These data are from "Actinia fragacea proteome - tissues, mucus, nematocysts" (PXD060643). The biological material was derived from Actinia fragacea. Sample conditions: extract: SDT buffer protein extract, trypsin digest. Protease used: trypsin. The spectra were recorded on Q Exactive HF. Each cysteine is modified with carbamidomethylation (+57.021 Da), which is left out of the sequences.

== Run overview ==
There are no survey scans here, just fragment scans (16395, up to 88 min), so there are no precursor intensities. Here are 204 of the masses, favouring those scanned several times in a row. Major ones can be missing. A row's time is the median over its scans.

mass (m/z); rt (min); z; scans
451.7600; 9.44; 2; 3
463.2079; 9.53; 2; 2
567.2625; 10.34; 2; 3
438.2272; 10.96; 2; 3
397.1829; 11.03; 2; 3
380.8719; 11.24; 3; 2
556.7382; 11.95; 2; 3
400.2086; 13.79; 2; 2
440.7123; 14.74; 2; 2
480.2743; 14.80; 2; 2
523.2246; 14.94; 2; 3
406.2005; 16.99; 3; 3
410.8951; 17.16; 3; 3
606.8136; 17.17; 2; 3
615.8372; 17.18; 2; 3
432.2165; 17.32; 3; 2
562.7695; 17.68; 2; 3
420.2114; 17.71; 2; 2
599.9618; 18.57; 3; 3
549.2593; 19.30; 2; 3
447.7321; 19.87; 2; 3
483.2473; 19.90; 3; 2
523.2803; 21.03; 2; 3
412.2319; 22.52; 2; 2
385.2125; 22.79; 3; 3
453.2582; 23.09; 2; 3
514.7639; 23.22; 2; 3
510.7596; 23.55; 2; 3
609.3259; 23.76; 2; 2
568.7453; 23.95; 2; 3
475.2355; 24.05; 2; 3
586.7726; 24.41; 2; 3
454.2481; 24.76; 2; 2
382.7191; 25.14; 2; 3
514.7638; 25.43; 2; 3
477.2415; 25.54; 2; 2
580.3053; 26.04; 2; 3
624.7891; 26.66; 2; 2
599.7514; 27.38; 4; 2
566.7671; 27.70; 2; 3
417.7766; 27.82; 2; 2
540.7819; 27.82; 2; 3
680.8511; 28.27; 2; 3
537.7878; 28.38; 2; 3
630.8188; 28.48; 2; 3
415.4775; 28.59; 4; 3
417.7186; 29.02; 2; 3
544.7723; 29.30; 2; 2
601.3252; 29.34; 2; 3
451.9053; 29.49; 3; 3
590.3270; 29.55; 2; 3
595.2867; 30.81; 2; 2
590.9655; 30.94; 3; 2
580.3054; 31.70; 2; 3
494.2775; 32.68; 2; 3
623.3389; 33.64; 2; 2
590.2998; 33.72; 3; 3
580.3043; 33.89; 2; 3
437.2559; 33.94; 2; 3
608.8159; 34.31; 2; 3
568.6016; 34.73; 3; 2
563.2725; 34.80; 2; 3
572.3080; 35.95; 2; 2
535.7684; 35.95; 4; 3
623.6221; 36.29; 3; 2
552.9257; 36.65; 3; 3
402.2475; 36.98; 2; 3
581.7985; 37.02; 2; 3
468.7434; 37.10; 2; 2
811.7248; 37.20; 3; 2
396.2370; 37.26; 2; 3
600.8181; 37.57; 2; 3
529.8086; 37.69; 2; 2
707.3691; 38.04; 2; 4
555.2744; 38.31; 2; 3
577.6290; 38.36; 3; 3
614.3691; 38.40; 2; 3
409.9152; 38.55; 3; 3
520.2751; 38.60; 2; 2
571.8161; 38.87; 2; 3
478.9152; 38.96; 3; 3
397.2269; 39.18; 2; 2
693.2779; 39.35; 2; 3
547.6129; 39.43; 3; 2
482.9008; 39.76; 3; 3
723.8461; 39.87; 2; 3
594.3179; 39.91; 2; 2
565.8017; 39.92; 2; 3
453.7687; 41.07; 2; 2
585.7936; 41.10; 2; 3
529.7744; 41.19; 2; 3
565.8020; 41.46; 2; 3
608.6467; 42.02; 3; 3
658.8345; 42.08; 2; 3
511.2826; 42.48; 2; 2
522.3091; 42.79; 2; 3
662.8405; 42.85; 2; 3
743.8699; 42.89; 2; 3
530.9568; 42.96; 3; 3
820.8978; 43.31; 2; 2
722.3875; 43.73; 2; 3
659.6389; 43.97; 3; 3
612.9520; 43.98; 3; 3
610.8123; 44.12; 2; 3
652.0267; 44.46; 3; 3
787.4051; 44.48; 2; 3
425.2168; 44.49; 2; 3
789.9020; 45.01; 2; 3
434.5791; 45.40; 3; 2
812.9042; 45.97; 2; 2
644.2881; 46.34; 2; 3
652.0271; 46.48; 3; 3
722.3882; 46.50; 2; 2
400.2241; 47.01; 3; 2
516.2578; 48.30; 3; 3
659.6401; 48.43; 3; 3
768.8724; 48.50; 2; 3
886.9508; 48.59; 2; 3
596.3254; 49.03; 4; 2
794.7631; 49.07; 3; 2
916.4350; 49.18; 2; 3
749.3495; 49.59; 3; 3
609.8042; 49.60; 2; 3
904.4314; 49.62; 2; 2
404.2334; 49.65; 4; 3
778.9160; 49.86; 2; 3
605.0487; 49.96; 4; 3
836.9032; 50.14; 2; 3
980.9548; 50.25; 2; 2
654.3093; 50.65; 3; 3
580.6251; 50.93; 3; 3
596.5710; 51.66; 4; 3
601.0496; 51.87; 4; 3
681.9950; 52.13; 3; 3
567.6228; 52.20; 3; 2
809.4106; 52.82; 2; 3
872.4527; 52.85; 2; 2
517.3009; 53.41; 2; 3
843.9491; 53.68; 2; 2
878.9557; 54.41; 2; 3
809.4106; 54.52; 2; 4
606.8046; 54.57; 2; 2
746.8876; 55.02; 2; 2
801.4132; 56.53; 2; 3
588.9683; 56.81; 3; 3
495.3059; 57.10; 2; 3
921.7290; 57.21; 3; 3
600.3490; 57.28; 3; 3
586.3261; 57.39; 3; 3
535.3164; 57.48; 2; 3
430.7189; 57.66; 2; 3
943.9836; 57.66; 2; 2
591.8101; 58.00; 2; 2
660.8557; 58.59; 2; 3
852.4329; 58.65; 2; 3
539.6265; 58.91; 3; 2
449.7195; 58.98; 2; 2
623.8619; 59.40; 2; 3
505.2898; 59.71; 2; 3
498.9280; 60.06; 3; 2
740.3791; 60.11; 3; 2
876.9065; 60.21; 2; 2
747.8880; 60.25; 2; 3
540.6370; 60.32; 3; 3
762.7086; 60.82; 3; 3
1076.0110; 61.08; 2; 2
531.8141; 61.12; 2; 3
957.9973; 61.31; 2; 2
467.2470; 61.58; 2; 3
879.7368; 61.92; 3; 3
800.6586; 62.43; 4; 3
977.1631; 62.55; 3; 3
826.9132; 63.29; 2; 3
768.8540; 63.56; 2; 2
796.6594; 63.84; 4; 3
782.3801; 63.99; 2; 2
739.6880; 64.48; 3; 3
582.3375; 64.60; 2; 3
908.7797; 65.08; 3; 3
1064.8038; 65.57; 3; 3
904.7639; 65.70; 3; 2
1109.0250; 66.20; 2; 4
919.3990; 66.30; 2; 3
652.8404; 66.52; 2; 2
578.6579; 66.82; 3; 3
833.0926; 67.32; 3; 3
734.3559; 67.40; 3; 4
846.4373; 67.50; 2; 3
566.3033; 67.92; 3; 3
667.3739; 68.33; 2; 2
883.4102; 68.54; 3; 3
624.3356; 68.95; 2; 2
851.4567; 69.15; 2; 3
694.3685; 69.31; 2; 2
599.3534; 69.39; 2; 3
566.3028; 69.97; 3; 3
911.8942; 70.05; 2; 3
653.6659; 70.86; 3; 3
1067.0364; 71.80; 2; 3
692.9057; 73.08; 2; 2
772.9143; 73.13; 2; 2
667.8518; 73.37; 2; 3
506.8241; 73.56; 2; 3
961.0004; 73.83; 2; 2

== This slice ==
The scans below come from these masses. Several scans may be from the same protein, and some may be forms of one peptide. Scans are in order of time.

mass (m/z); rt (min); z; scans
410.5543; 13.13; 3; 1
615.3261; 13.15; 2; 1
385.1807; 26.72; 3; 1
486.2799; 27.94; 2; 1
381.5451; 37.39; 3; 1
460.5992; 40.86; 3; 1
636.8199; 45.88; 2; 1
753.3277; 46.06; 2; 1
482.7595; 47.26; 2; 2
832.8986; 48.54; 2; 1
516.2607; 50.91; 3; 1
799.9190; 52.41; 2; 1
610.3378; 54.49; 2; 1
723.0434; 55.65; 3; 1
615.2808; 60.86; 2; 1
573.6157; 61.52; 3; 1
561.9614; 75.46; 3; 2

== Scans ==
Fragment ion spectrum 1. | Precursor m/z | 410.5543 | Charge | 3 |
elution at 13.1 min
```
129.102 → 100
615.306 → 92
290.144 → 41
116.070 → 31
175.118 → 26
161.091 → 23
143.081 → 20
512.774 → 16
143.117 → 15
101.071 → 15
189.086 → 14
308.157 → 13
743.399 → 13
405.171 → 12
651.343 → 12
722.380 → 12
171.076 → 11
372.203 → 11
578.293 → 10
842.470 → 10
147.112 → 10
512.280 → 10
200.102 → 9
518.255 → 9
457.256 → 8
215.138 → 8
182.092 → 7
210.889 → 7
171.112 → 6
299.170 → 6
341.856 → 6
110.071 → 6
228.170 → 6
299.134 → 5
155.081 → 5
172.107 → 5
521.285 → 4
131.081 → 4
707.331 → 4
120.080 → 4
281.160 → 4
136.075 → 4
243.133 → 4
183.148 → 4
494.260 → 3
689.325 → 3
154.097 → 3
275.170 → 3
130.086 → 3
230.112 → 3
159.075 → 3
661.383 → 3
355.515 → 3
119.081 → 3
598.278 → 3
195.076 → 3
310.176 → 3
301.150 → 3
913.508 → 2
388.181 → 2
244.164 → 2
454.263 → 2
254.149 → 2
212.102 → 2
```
Ions assigned: Q immonium (101.071) | internal AV-CO (143.117) | a2 (161.091) | b2-H2O (171.076) | internal AV (171.112) | internal QA-CO (172.107) | y1 (175.118) | b2 (189.086) | internal QA (200.102) | internal TQ-H2O (212.102) | internal VK (228.170) | internal TQ (230.112) | y2 (290.144) | b3-H2O (299.134) | b6-H2O²⁺ (299.170) | internal TQA (301.150) | y5²⁺ (308.157) | y6²⁺ (372.203) | b4 (388.181) | y3 (405.171) | internal KPLD (454.263) | y8²⁺ (457.256) | y9-H2O²⁺ (512.280) | y9-NH3²⁺ (512.774) | y4 (518.255) | y9²⁺ (521.285) | y5-NH3 (598.278) | y5 (615.306) | y6 (743.399) | y7 (842.470) | y8 (913.508)
Proposed sequence: STQAVKPLDDR
Certainty: very strong
Competing matches: none in contention
Source protein: Uncharacterized protein LOC116298724 (LOC116298724, A0A6P8IBY6, Actinia tenebrosa)

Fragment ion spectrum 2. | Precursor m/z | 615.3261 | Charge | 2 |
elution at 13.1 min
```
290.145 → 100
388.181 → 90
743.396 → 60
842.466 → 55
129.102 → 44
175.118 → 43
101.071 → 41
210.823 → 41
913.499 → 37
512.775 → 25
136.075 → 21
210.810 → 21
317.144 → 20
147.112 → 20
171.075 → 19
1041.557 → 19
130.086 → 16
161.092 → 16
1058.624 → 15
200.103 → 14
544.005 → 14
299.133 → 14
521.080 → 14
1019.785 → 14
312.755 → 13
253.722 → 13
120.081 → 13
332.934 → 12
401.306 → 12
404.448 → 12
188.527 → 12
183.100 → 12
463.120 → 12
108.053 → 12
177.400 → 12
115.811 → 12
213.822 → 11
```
The same neutral mass as scan 1, at another charge and at about the same time. The peaks in common include scan 1's b4, y1, y2, y6, y7 and y8.
Ions assigned: Q immonium (101.071) | a2 (161.092) | b2-H2O (171.075) | y1 (175.118) | internal QA (200.103) | y2 (290.145) | b3-H2O (299.133) | b3 (317.144) | b4 (388.181) | y9-NH3²⁺ (512.775) | y6 (743.396) | y7 (842.466) | y8 (913.499) | y9 (1041.557)
Proposed sequence: STQAVKPLDDR
Certainty: very strong
Competing matches: none in contention
Source protein: Uncharacterized protein LOC116298724 (LOC116298724, A0A6P8IBY6, Actinia tenebrosa)

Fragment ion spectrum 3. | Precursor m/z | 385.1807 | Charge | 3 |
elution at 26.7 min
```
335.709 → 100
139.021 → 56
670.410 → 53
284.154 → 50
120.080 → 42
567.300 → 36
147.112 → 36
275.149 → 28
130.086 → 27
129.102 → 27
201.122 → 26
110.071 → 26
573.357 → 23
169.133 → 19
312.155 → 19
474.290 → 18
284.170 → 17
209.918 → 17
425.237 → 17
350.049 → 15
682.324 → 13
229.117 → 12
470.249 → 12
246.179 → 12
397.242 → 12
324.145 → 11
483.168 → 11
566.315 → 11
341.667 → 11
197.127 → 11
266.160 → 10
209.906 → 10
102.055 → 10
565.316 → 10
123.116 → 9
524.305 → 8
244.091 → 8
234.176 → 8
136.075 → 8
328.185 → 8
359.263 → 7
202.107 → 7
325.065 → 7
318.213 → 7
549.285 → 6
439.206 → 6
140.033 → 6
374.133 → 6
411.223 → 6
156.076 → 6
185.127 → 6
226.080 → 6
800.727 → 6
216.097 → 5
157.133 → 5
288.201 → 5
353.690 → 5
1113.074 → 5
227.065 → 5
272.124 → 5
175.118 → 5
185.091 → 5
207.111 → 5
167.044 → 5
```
Ions assigned: E immonium (102.055) | H immonium (110.071) | y1-H2O (129.102) | y1-NH3 (130.086) | y1 (147.112) | a2 (216.097) | b2-H2O (226.080) | b2-NH3 (227.065) | b2 (244.091) | y2-H2O (266.160) | y4²⁺ (284.154) | y2 (284.170) | y5²⁺ (341.667) | y3 (470.249) | y4 (567.300) | y5 (682.324)
Proposed sequence: NEDIDPWHK
Certainty: very strong
Competing matches: none in contention
Source protein: Uncharacterized protein LOC116298724 (LOC116298724, A0A6P8IBY6, Actinia tenebrosa)

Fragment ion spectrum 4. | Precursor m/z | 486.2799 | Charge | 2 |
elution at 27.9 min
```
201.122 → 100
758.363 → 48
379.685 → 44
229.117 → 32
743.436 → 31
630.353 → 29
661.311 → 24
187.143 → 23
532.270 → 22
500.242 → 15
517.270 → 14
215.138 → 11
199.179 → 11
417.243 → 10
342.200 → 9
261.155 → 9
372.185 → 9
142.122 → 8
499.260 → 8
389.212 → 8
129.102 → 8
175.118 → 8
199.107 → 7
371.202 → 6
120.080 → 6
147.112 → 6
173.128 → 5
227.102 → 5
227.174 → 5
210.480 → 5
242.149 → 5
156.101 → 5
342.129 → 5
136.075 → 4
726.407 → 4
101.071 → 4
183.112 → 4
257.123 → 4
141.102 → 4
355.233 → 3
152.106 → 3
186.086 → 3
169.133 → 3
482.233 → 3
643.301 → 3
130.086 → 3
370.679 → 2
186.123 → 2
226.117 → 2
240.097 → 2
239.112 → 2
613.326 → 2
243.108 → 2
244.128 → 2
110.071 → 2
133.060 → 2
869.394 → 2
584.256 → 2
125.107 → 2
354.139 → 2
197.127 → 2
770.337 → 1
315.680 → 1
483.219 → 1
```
Ions assigned: Q immonium (101.071) | y1-H2O (129.102) | y1-NH3 (130.086) | y1 (147.112) | internal IL-CO (199.179) | a2 (201.122) | internal IL (227.174) | b2 (229.117) | internal LQ (242.149) | internal QN (243.108) | y2-NH3 (244.128) | internal QQ (257.123) | y2 (261.155) | y5²⁺ (315.680) | b3 (342.200) | internal LLQ (355.233) | y3-H2O (371.202) | y3-NH3 (372.185) | y3 (389.212) | y4-H2O (499.260) | y4-NH3 (500.242) | y4 (517.270) | y5-NH3 (613.326) | y5 (630.353) | y6-NH3 (726.407) | y6 (743.436)
Proposed sequence: DILLQQNK
Certainty: very strong
Competing matches: none in contention
Source protein: Calbindin-32-like isoform X1 (LOC116306424, A0A6P8J2P9, Actinia tenebrosa)

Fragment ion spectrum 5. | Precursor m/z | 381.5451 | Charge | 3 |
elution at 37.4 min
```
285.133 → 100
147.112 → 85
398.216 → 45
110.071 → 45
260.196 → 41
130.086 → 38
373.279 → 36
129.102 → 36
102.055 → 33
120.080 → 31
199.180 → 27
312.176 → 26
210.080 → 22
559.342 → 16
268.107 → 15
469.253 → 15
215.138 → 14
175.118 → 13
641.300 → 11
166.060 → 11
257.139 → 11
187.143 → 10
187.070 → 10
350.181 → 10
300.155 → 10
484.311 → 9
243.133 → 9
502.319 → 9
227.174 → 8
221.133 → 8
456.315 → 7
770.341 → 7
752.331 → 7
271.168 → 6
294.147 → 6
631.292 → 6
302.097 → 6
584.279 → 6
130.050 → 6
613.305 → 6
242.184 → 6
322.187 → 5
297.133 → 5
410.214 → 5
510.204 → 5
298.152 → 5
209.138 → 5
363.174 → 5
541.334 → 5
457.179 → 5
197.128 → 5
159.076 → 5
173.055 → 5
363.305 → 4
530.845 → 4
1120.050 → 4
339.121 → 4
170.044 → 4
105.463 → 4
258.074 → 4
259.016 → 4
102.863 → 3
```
Ions assigned: E immonium (102.055) | H immonium (110.071) | F immonium (120.080) | y1-H2O (129.102) | y1-NH3 (130.086) | y1 (147.112) | internal AD-CO (159.076) | internal DG (173.055) | internal AD (187.070) | y3²⁺ (187.143) | internal LI-CO (199.180) | internal EL-CO (215.138) | internal LI (227.174) | y2-H2O (242.184) | internal EL (243.133) | a2 (257.139) | y2 (260.196) | y5-H2O²⁺ (271.168) | b2 (285.133) | internal IAD (300.155) | internal DGE (302.097) | internal HIA (322.187) | y3 (373.279) | b3 (398.216) | b4 (469.253) | y4-H2O (484.311) | y4 (502.319) | y5-H2O (541.334) | y5 (559.342) | b5 (584.279) | a6 (613.305) | b6 (641.300) | b7-H2O (752.331) | b7 (770.341)
Proposed sequence: FHIADGELIK
Certainty: very strong
Competing matches: none in contention
Source protein: Multifunctional fusion protein (LOC116293545, A0A6P8HW32, Actinia tenebrosa)

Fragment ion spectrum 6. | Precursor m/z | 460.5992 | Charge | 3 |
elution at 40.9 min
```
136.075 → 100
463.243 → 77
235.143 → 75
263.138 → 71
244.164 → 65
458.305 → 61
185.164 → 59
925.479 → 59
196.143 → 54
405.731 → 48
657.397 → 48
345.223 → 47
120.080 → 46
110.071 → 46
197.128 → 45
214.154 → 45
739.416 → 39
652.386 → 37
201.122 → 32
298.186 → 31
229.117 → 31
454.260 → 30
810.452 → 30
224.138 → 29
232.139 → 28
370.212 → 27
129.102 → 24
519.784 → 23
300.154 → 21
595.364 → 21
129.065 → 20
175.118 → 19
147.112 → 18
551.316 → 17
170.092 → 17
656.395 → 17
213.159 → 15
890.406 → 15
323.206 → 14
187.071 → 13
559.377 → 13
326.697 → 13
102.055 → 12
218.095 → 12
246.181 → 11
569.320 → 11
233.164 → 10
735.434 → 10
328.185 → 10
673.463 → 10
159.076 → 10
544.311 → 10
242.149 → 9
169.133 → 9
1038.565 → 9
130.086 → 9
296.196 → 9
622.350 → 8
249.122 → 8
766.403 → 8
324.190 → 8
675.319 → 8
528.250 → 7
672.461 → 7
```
Ions assigned: H immonium (110.071) | internal AS (159.076) | y1 (175.118) | internal IV-CO (185.164) | internal DA (187.071) | internal ID-CO (201.122) | internal IV (213.159) | a2 (214.154) | b2-H2O (224.138) | internal ID (229.117) | y2 (232.139) | b2 (242.149) | y5²⁺ (298.186) | internal IDA (300.154) | b3-H2O (323.206) | b3-NH3 (324.190) | y6²⁺ (326.697) | internal VID (328.185) | y3 (345.223) | y7²⁺ (370.212) | y8²⁺ (405.731) | parent-H2O³⁺ (454.260) | y4 (458.305) | y9²⁺ (463.243) | y10²⁺ (519.784) | b5-H2O (551.316) | y5 (595.364) | b6-H2O (622.350) | y6 (652.386) | y7 (739.416) | b8-H2O (766.403) | y8 (810.452) | y9 (925.479) | y10 (1038.565)
Proposed sequence: QIVIDASGHLLGR selected as M+1
Certainty: very strong
Competing matches: none in contention
Source protein: Large ribosomal subunit protein uL13 (LOC116306645, A0A6P8IZI8, Actinia tenebrosa)

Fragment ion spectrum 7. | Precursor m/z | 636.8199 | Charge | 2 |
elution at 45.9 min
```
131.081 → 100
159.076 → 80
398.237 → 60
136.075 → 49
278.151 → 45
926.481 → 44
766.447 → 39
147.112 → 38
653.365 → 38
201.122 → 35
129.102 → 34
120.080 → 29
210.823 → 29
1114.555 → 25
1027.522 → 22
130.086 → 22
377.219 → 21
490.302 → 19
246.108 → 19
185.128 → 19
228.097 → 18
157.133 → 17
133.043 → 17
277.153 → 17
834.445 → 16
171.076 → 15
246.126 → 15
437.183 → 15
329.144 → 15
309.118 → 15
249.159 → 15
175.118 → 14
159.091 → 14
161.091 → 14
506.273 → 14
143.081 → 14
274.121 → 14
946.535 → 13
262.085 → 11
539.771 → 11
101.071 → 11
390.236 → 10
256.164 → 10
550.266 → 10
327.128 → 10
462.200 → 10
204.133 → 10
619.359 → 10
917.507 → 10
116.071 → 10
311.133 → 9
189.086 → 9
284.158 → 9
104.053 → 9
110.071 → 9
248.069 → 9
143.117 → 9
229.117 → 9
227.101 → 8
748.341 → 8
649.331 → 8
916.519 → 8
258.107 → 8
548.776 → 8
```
Ions assigned: M immonium (104.053) | y1-H2O (129.102) | y1-NH3 (130.086) | a2 (131.081) | C(cam) immonium (133.043) | Y immonium (136.075) | y1 (147.112) | b2 (159.076) | internal ST-CO (161.091) | internal ST-H2O (171.076) | internal ST (189.086) | b3-H2O (228.097) | b3 (246.108) | internal CI-CO (246.126) | internal IY-CO (249.159) | internal TC (262.085) | internal CI (274.121) | internal IY (277.153) | y2 (278.151) | b4-H2O (329.144) | y3 (377.219) | internal IYL (390.236) | internal CIY (437.183) | internal STCI (462.200) | y4 (490.302) | y9-H2O²⁺ (548.776) | internal CIYL (550.266) | y5 (653.365) | y6 (766.447) | y7 (926.481) | y8 (1027.522) | y9 (1114.555)
Proposed sequence: SASTCIYLVMK
Certainty: very strong
Competing matches: none in contention
Source protein: Uncharacterized protein LOC116298724 (LOC116298724, A0A6P8IBY6, Actinia tenebrosa)

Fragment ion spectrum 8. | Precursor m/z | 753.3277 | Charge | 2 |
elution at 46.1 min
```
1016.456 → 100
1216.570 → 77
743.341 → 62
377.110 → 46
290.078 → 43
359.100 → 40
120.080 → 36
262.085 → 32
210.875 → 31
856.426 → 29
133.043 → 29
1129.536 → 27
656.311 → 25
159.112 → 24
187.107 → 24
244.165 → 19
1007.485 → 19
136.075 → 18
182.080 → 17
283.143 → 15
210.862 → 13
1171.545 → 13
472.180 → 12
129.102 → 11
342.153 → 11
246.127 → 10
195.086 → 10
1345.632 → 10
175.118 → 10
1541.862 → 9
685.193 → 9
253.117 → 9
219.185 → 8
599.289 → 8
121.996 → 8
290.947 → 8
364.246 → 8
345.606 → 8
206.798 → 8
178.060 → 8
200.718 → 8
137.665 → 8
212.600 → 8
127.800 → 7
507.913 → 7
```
Ions assigned: F immonium (120.080) | a1 (133.043) | Y immonium (136.075) | y1 (175.118) | a2 (262.085) | b2 (290.078) | b3-H2O (359.100) | b3 (377.110) | b4-H2O (472.180) | y4 (599.289) | y5 (656.311) | y6 (743.341) | y7 (856.426) | y8 (1016.456) | y9 (1129.536) | y10 (1216.570)
Proposed sequence: CESICISGNFYR
Certainty: very strong
Competing matches: none in contention
Source protein: Large ribosomal subunit protein uL13 (LOC116306645, A0A6P8IZI8, Actinia tenebrosa)

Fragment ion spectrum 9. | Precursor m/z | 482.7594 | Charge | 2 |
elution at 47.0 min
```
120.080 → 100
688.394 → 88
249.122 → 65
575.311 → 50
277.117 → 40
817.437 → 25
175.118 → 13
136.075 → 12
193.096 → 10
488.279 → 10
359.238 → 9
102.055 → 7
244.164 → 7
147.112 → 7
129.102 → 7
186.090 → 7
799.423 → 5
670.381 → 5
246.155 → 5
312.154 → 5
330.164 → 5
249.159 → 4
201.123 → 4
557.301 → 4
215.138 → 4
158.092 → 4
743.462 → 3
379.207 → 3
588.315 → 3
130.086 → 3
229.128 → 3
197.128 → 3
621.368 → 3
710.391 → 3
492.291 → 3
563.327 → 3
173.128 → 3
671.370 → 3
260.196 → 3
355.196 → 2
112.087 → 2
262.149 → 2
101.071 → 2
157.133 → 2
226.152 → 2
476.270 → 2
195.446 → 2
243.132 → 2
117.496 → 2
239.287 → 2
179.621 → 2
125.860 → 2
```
Ions assigned: E immonium (102.055) | R-NH3 immonium (112.087) | F immonium (120.080) | y1-NH3 (158.092) | internal LS-CO (173.128) | y1 (175.118) | internal LS (201.123) | internal EL-CO (215.138) | y2-NH3 (229.128) | internal EL (243.132) | y2 (246.155) | a2 (249.122) | b2 (277.117) | internal ELS-H2O (312.154) | internal ELS (330.164) | y3 (359.238) | y4 (488.279) | y5-H2O (557.301) | y5 (575.311) | y6-H2O (670.381) | y6-NH3 (671.370) | y6 (688.394) | y7-H2O (799.423) | y7 (817.437)
Proposed sequence: FELSELAR
Certainty: very strong
Competing matches: none in contention
Source protein: Calbindin-32-like isoform X1 (LOC116306424, A0A6P8J2P9, Actinia tenebrosa)

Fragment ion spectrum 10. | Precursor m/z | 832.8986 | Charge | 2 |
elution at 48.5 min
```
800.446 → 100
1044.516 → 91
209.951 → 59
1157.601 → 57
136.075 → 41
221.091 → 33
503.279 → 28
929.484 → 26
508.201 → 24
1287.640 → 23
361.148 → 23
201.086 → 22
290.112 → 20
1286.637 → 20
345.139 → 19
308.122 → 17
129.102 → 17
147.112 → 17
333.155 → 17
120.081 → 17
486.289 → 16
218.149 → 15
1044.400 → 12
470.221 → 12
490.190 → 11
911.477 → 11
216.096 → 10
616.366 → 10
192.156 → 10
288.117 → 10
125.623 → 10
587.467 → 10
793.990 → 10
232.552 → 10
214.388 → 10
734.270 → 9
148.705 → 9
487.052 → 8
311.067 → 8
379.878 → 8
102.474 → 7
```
Ions assigned: y1-H2O (129.102) | Y immonium (136.075) | y1 (147.112) | internal AE (201.086) | internal GSA (216.096) | y2 (218.149) | b2 (221.091) | internal SAE (288.117) | b3-H2O (290.112) | b3 (308.122) | internal GSAE (345.139) | b4-H2O (361.148) | internal PSIGD (470.221) | b5-H2O (490.190) | y5 (503.279) | b5 (508.201) | y6 (616.366) | y8 (800.446) | y9-H2O (911.477) | y9 (929.484) | y10 (1044.516) | y11 (1157.601) | y12 (1286.637) | y12 iso1 (1287.640)
Proposed sequence: YGSAEIDEPSIGDIAK
Certainty: strong
Competing matches: none in contention
Source protein: Uncharacterized protein LOC116308546 (LOC116308546, A0A6P8JEN2, Actinia tenebrosa)

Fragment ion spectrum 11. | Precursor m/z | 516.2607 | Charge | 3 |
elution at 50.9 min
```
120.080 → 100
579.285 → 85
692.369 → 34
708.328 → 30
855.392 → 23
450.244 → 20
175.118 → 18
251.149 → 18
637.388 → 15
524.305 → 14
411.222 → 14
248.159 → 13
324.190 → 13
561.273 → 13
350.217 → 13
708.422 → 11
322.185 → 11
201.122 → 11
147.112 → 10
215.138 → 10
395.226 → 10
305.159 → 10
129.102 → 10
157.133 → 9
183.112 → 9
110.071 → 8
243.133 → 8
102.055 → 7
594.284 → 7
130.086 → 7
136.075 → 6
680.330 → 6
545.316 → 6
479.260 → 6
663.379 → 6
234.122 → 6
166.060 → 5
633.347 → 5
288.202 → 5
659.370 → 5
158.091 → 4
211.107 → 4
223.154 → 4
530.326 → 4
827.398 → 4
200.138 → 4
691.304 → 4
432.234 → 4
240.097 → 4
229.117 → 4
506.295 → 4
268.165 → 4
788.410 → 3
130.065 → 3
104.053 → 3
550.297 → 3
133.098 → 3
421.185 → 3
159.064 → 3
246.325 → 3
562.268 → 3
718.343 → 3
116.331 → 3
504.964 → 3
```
Ions assigned: E immonium (102.055) | H immonium (110.071) | F immonium (120.080) | y1-NH3 (158.091) | y1 (175.118) | internal VE-CO (201.122) | internal VE-H2O (211.107) | internal IE-CO (215.138) | a2 (223.154) | internal VE (229.117) | internal IE (243.133) | b2 (251.149) | y2-NH3 (305.159) | y2 (322.185) | b3 (350.217) | y3-H2O (432.234) | y3 (450.244) | b4 (479.260) | y4-H2O (561.273) | y4 (579.285) | b5 (594.284) | a6 (680.330) | b6-NH3 (691.304) | y5 (692.369) | b6 (708.328) | a7 (827.398) | b7 (855.392)
Proposed sequence: IHVEDNFIEQFR
Certainty: very strong
Competing matches: none in contention
Source protein: Calbindin-32-like isoform X1 (LOC116306424, A0A6P8J2P9, Actinia tenebrosa)

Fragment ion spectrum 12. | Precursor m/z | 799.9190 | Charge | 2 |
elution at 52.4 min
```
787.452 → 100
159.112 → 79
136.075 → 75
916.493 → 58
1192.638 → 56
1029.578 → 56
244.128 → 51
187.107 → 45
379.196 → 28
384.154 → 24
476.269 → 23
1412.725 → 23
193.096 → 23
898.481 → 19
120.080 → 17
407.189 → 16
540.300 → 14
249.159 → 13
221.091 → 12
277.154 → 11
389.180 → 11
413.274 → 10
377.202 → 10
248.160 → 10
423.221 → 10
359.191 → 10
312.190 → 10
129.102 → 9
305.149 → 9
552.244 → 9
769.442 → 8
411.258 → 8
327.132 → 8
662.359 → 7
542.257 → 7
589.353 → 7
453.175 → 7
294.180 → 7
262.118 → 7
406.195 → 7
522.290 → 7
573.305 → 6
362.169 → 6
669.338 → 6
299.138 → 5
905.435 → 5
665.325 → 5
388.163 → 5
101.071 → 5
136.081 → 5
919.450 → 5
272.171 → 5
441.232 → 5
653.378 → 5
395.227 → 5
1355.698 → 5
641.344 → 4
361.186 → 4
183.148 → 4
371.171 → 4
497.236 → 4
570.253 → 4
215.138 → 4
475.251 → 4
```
Ions assigned: y1-H2O (129.102) | Y immonium (136.075) | a2 (159.112) | b2 (187.107) | internal GY-CO (193.096) | internal TI (215.138) | internal GY (221.091) | b3 (244.128) | y2 (248.160) | internal YI-CO (249.159) | internal YI (277.154) | internal PTI-H2O (294.180) | internal YY-CO (299.138) | internal PTI (312.190) | internal YY (327.132) | y3-H2O (359.191) | y3 (377.202) | a4 (379.196) | internal GYY (384.154) | b4-H2O (389.180) | internal YIE (406.195) | b4 (407.189) | internal PTIV (411.258) | internal IEPT (441.232) | y4 (476.269) | internal GYYI (497.236) | internal PTIVE (540.300) | a5 (542.257) | b5-H2O (552.244) | b5 (570.253) | y5 (589.353) | internal PTIVET (641.344) | b6-H2O (665.325) | y7-H2O (769.442) | y7 (787.452) | y8-H2O (898.481) | y8 (916.493) | y9 (1029.578) | y10 (1192.638) | y11 (1355.698) | y12 (1412.725)
Proposed sequence: SVGYYIEPTIVETK
Certainty: very strong
Competing matches: none in contention
Source protein: Multifunctional fusion protein (LOC116293545, A0A6P8HW32, Actinia tenebrosa)

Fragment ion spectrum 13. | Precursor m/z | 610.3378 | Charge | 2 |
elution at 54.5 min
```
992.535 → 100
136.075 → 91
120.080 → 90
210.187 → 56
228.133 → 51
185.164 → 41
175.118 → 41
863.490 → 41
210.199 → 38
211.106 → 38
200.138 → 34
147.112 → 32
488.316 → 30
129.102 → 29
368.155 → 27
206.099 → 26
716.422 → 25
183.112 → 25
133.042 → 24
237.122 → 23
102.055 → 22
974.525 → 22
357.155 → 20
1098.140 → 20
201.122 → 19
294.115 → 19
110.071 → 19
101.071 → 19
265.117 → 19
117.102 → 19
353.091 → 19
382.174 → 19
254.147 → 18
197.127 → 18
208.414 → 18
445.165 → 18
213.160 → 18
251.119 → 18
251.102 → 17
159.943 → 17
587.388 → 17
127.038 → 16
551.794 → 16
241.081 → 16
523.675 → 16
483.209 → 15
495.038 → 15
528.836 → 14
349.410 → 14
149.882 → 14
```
Ions assigned: Q immonium (101.071) | E immonium (102.055) | F immonium (120.080) | y1 (175.118) | a2 (200.138) | b2-NH3 (211.106) | b2 (228.133) | y4 (488.316) | y9-H2O²⁺ (551.794) | y5 (587.388) | y6 (716.422) | y7 (863.490) | y8-H2O (974.525) | y8 (992.535)
Proposed sequence: VQEFEVLLSR
Certainty: very strong
Competing matches: none in contention
Source protein: Coiled-coil domain-containing protein 186-like (LOC116295090, A0A6P8HTB5, Actinia tenebrosa)

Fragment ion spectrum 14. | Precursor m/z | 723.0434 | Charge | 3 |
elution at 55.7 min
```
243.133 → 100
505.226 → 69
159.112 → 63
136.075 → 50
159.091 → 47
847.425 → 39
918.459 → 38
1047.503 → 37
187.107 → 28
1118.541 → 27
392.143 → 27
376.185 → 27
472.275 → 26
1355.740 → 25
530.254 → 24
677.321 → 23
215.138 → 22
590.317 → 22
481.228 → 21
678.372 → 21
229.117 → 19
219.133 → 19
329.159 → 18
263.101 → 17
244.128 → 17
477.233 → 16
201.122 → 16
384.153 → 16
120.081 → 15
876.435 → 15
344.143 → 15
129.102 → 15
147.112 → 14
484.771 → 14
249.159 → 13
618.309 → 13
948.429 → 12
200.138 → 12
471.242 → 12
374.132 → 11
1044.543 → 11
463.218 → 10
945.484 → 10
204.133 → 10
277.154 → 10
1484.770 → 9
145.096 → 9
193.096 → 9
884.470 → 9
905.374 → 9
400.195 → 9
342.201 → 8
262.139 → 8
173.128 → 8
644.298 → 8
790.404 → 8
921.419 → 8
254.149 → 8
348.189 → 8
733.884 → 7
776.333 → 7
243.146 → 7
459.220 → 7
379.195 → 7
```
Compared with scan 12, the neutral mass is about 568.28 Da heavier. The peaks in common include that scan's b2 and b3. Moved by the same mass: scan 12's y3 to 945.484 (y8 here), y4 to 1044.543 (y9 here), y7 to 1355.740 (y12 here), y8 to 1484.770 (y13 here).
Ions assigned: y1-H2O (129.102) | Y immonium (136.075) | y1 (147.112) | a2 (159.112) | b2 (187.107) | b3 (244.128) | y2 (262.139) | internal IVE (342.201) | internal GYY (384.153) | y4 (472.275) | y12²⁺ (678.372) | y13-H2O²⁺ (733.884) | y8 (945.484) | y9 (1044.543) | y12 (1355.740) | y13 (1484.770)
Proposed sequence: SVGYYIEPTIVETKDPLDK
Certainty: very strong
Competing matches: none in contention
Source protein: Multifunctional fusion protein (LOC116293545, A0A6P8HW32, Actinia tenebrosa)

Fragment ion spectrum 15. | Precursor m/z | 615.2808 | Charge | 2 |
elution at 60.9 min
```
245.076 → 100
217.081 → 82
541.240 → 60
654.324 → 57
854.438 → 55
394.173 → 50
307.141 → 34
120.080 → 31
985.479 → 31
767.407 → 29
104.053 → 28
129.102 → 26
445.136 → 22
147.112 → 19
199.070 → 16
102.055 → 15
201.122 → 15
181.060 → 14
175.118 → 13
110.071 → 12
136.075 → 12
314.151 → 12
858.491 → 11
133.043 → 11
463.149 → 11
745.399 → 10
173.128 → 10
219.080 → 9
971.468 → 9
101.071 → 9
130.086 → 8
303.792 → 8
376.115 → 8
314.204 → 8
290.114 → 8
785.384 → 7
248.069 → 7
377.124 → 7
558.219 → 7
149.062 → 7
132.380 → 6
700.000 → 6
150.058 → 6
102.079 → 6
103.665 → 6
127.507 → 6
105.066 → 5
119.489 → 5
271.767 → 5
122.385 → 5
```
Ions assigned: E immonium (102.055) | M immonium (104.053) | F immonium (120.080) | y1-H2O (129.102) | y1-NH3 (130.086) | C(cam) immonium (133.043) | y1 (147.112) | internal SL-CO (173.128) | internal SL (201.122) | a2 (217.081) | internal MS (219.080) | b2 (245.076) | internal SC (248.069) | y2-NH3 (290.114) | y2 (307.141) | internal SLL (314.204) | b3 (376.115) | y3 (394.173) | b4-H2O (445.136) | b4 (463.149) | y4 (541.240) | b5-H2O (558.219) | y5 (654.324) | y6 (767.407) | y7 (854.438) | y8 (985.479)
Proposed sequence: DEMSLLFSCK
Certainty: very strong
Competing matches: none in contention
Source protein: Calbindin-32-like isoform X1 (LOC116306424, A0A6P8J2P9, Actinia tenebrosa)

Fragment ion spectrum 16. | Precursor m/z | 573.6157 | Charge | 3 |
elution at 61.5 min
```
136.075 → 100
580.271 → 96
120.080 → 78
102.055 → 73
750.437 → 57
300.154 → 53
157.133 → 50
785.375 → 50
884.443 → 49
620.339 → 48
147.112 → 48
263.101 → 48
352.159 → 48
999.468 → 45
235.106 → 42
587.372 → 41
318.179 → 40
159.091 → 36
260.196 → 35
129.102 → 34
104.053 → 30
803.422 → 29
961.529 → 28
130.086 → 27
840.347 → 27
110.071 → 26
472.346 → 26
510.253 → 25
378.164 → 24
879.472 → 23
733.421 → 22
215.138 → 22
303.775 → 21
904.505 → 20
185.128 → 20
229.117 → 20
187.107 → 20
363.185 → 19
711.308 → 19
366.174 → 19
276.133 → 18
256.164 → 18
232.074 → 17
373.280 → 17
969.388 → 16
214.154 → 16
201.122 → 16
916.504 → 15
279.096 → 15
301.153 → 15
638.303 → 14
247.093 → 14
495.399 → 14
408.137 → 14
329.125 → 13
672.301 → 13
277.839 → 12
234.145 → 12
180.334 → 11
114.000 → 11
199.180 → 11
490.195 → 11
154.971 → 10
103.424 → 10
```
Ions assigned: E immonium (102.055) | M immonium (104.053) | H immonium (110.071) | y1-H2O (129.102) | y1-NH3 (130.086) | Y immonium (136.075) | y1 (147.112) | a2 (187.107) | y2 (260.196) | b3 (352.159) | internal HLD (366.174) | y3 (373.280) | internal YDV (378.164) | internal EYD (408.137) | y4 (472.346) | b5 (580.271) | y5 (587.372) | b6 (711.308) | y6-NH3 (733.421) | y6 (750.437) | b7 (840.347) | y7 (879.472) | b8 (969.388)
Proposed sequence: DVHLDMEEYDVIIK
Certainty: very strong
Competing matches: none in contention
Source protein: Uridylate-specific endoribonuclease (LOC116293595, A0A6P8HW80, Actinia tenebrosa)

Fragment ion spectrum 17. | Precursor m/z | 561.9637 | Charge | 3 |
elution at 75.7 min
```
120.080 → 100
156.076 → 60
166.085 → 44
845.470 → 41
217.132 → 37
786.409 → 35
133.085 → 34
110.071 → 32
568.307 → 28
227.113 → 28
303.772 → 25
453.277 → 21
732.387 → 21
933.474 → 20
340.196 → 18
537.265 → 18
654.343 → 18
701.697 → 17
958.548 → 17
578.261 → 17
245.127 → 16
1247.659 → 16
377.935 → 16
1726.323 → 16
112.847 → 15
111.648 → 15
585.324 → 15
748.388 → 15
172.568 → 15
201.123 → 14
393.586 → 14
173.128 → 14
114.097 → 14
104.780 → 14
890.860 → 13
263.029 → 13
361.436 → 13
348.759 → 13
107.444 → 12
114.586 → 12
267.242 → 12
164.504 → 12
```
Ions assigned: no assignments
Proposed sequence: none found

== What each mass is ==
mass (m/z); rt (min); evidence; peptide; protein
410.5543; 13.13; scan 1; STQAVKPLDDR; Uncharacterized protein LOC116298724 (A0A6P8IBY6)
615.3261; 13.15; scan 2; STQAVKPLDDR; Uncharacterized protein LOC116298724 (A0A6P8IBY6)
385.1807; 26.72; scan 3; NEDIDPWHK; Uncharacterized protein LOC116298724 (A0A6P8IBY6)
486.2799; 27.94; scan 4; DILLQQNK; Calbindin-32-like isoform X1 (A0A6P8J2P9)
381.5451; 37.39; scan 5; FHIADGELIK; Multifunctional fusion protein (A0A6P8HW32)
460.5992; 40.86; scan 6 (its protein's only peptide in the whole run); QIVIDASGHLLGR selected as M+1; Large ribosomal subunit protein uL13 (A0A6P8IZI8) (rests on one peptide)
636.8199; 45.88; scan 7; SASTCIYLVMK; Uncharacterized protein LOC116298724 (A0A6P8IBY6)
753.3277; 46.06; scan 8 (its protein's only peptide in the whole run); CESICISGNFYR; Large ribosomal subunit protein uL13 (A0A6P8IZI8) (rests on one peptide)
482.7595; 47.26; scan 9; FELSELAR; Calbindin-32-like isoform X1 (A0A6P8J2P9)
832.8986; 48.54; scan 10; YGSAEIDEPSIGDIAK; Uncharacterized protein LOC116308546 (A0A6P8JEN2)
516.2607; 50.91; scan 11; IHVEDNFIEQFR; Calbindin-32-like isoform X1 (A0A6P8J2P9)
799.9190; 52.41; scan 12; SVGYYIEPTIVETK; Multifunctional fusion protein (A0A6P8HW32)
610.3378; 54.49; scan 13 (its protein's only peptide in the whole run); VQEFEVLLSR; Coiled-coil domain-containing protein 186-like (A0A6P8HTB5) (rests on one peptide)
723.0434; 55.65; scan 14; SVGYYIEPTIVETKDPLDK; Multifunctional fusion protein (A0A6P8HW32)
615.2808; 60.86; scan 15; DEMSLLFSCK; Calbindin-32-like isoform X1 (A0A6P8J2P9)
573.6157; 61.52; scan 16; DVHLDMEEYDVIIK; Uridylate-specific endoribonuclease (A0A6P8HW80)
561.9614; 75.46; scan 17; unlabelled; -

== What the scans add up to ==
- Scans 1, 2, 3 and 7: 3 peptides of Uncharacterized protein LOC116298724 (LOC116298724, A0A6P8IBY6, Actinia tenebrosa). These scans cover residues 26-36 and 40-59 of its 168 residues.
- Scans 4, 9, 11 and 15: 4 peptides of Calbindin-32-like isoform X1 (LOC116306424, A0A6P8J2P9, Actinia tenebrosa). These scans cover residues 166-173, 175-186, 222-229 and 260-269 of its 269 residues.
- Scans 5, 12 and 14: 3 peptides of Multifunctional fusion protein (LOC116293545, A0A6P8HW32, Actinia tenebrosa). These scans cover residues 84-93 and 415-433 of its 554 residues.
- Scans 6 and 8: 2 peptides of Large ribosomal subunit protein uL13 (LOC116306645, A0A6P8IZI8, Actinia tenebrosa). These scans cover residues 6-18 and 38-49 of its 201 residues.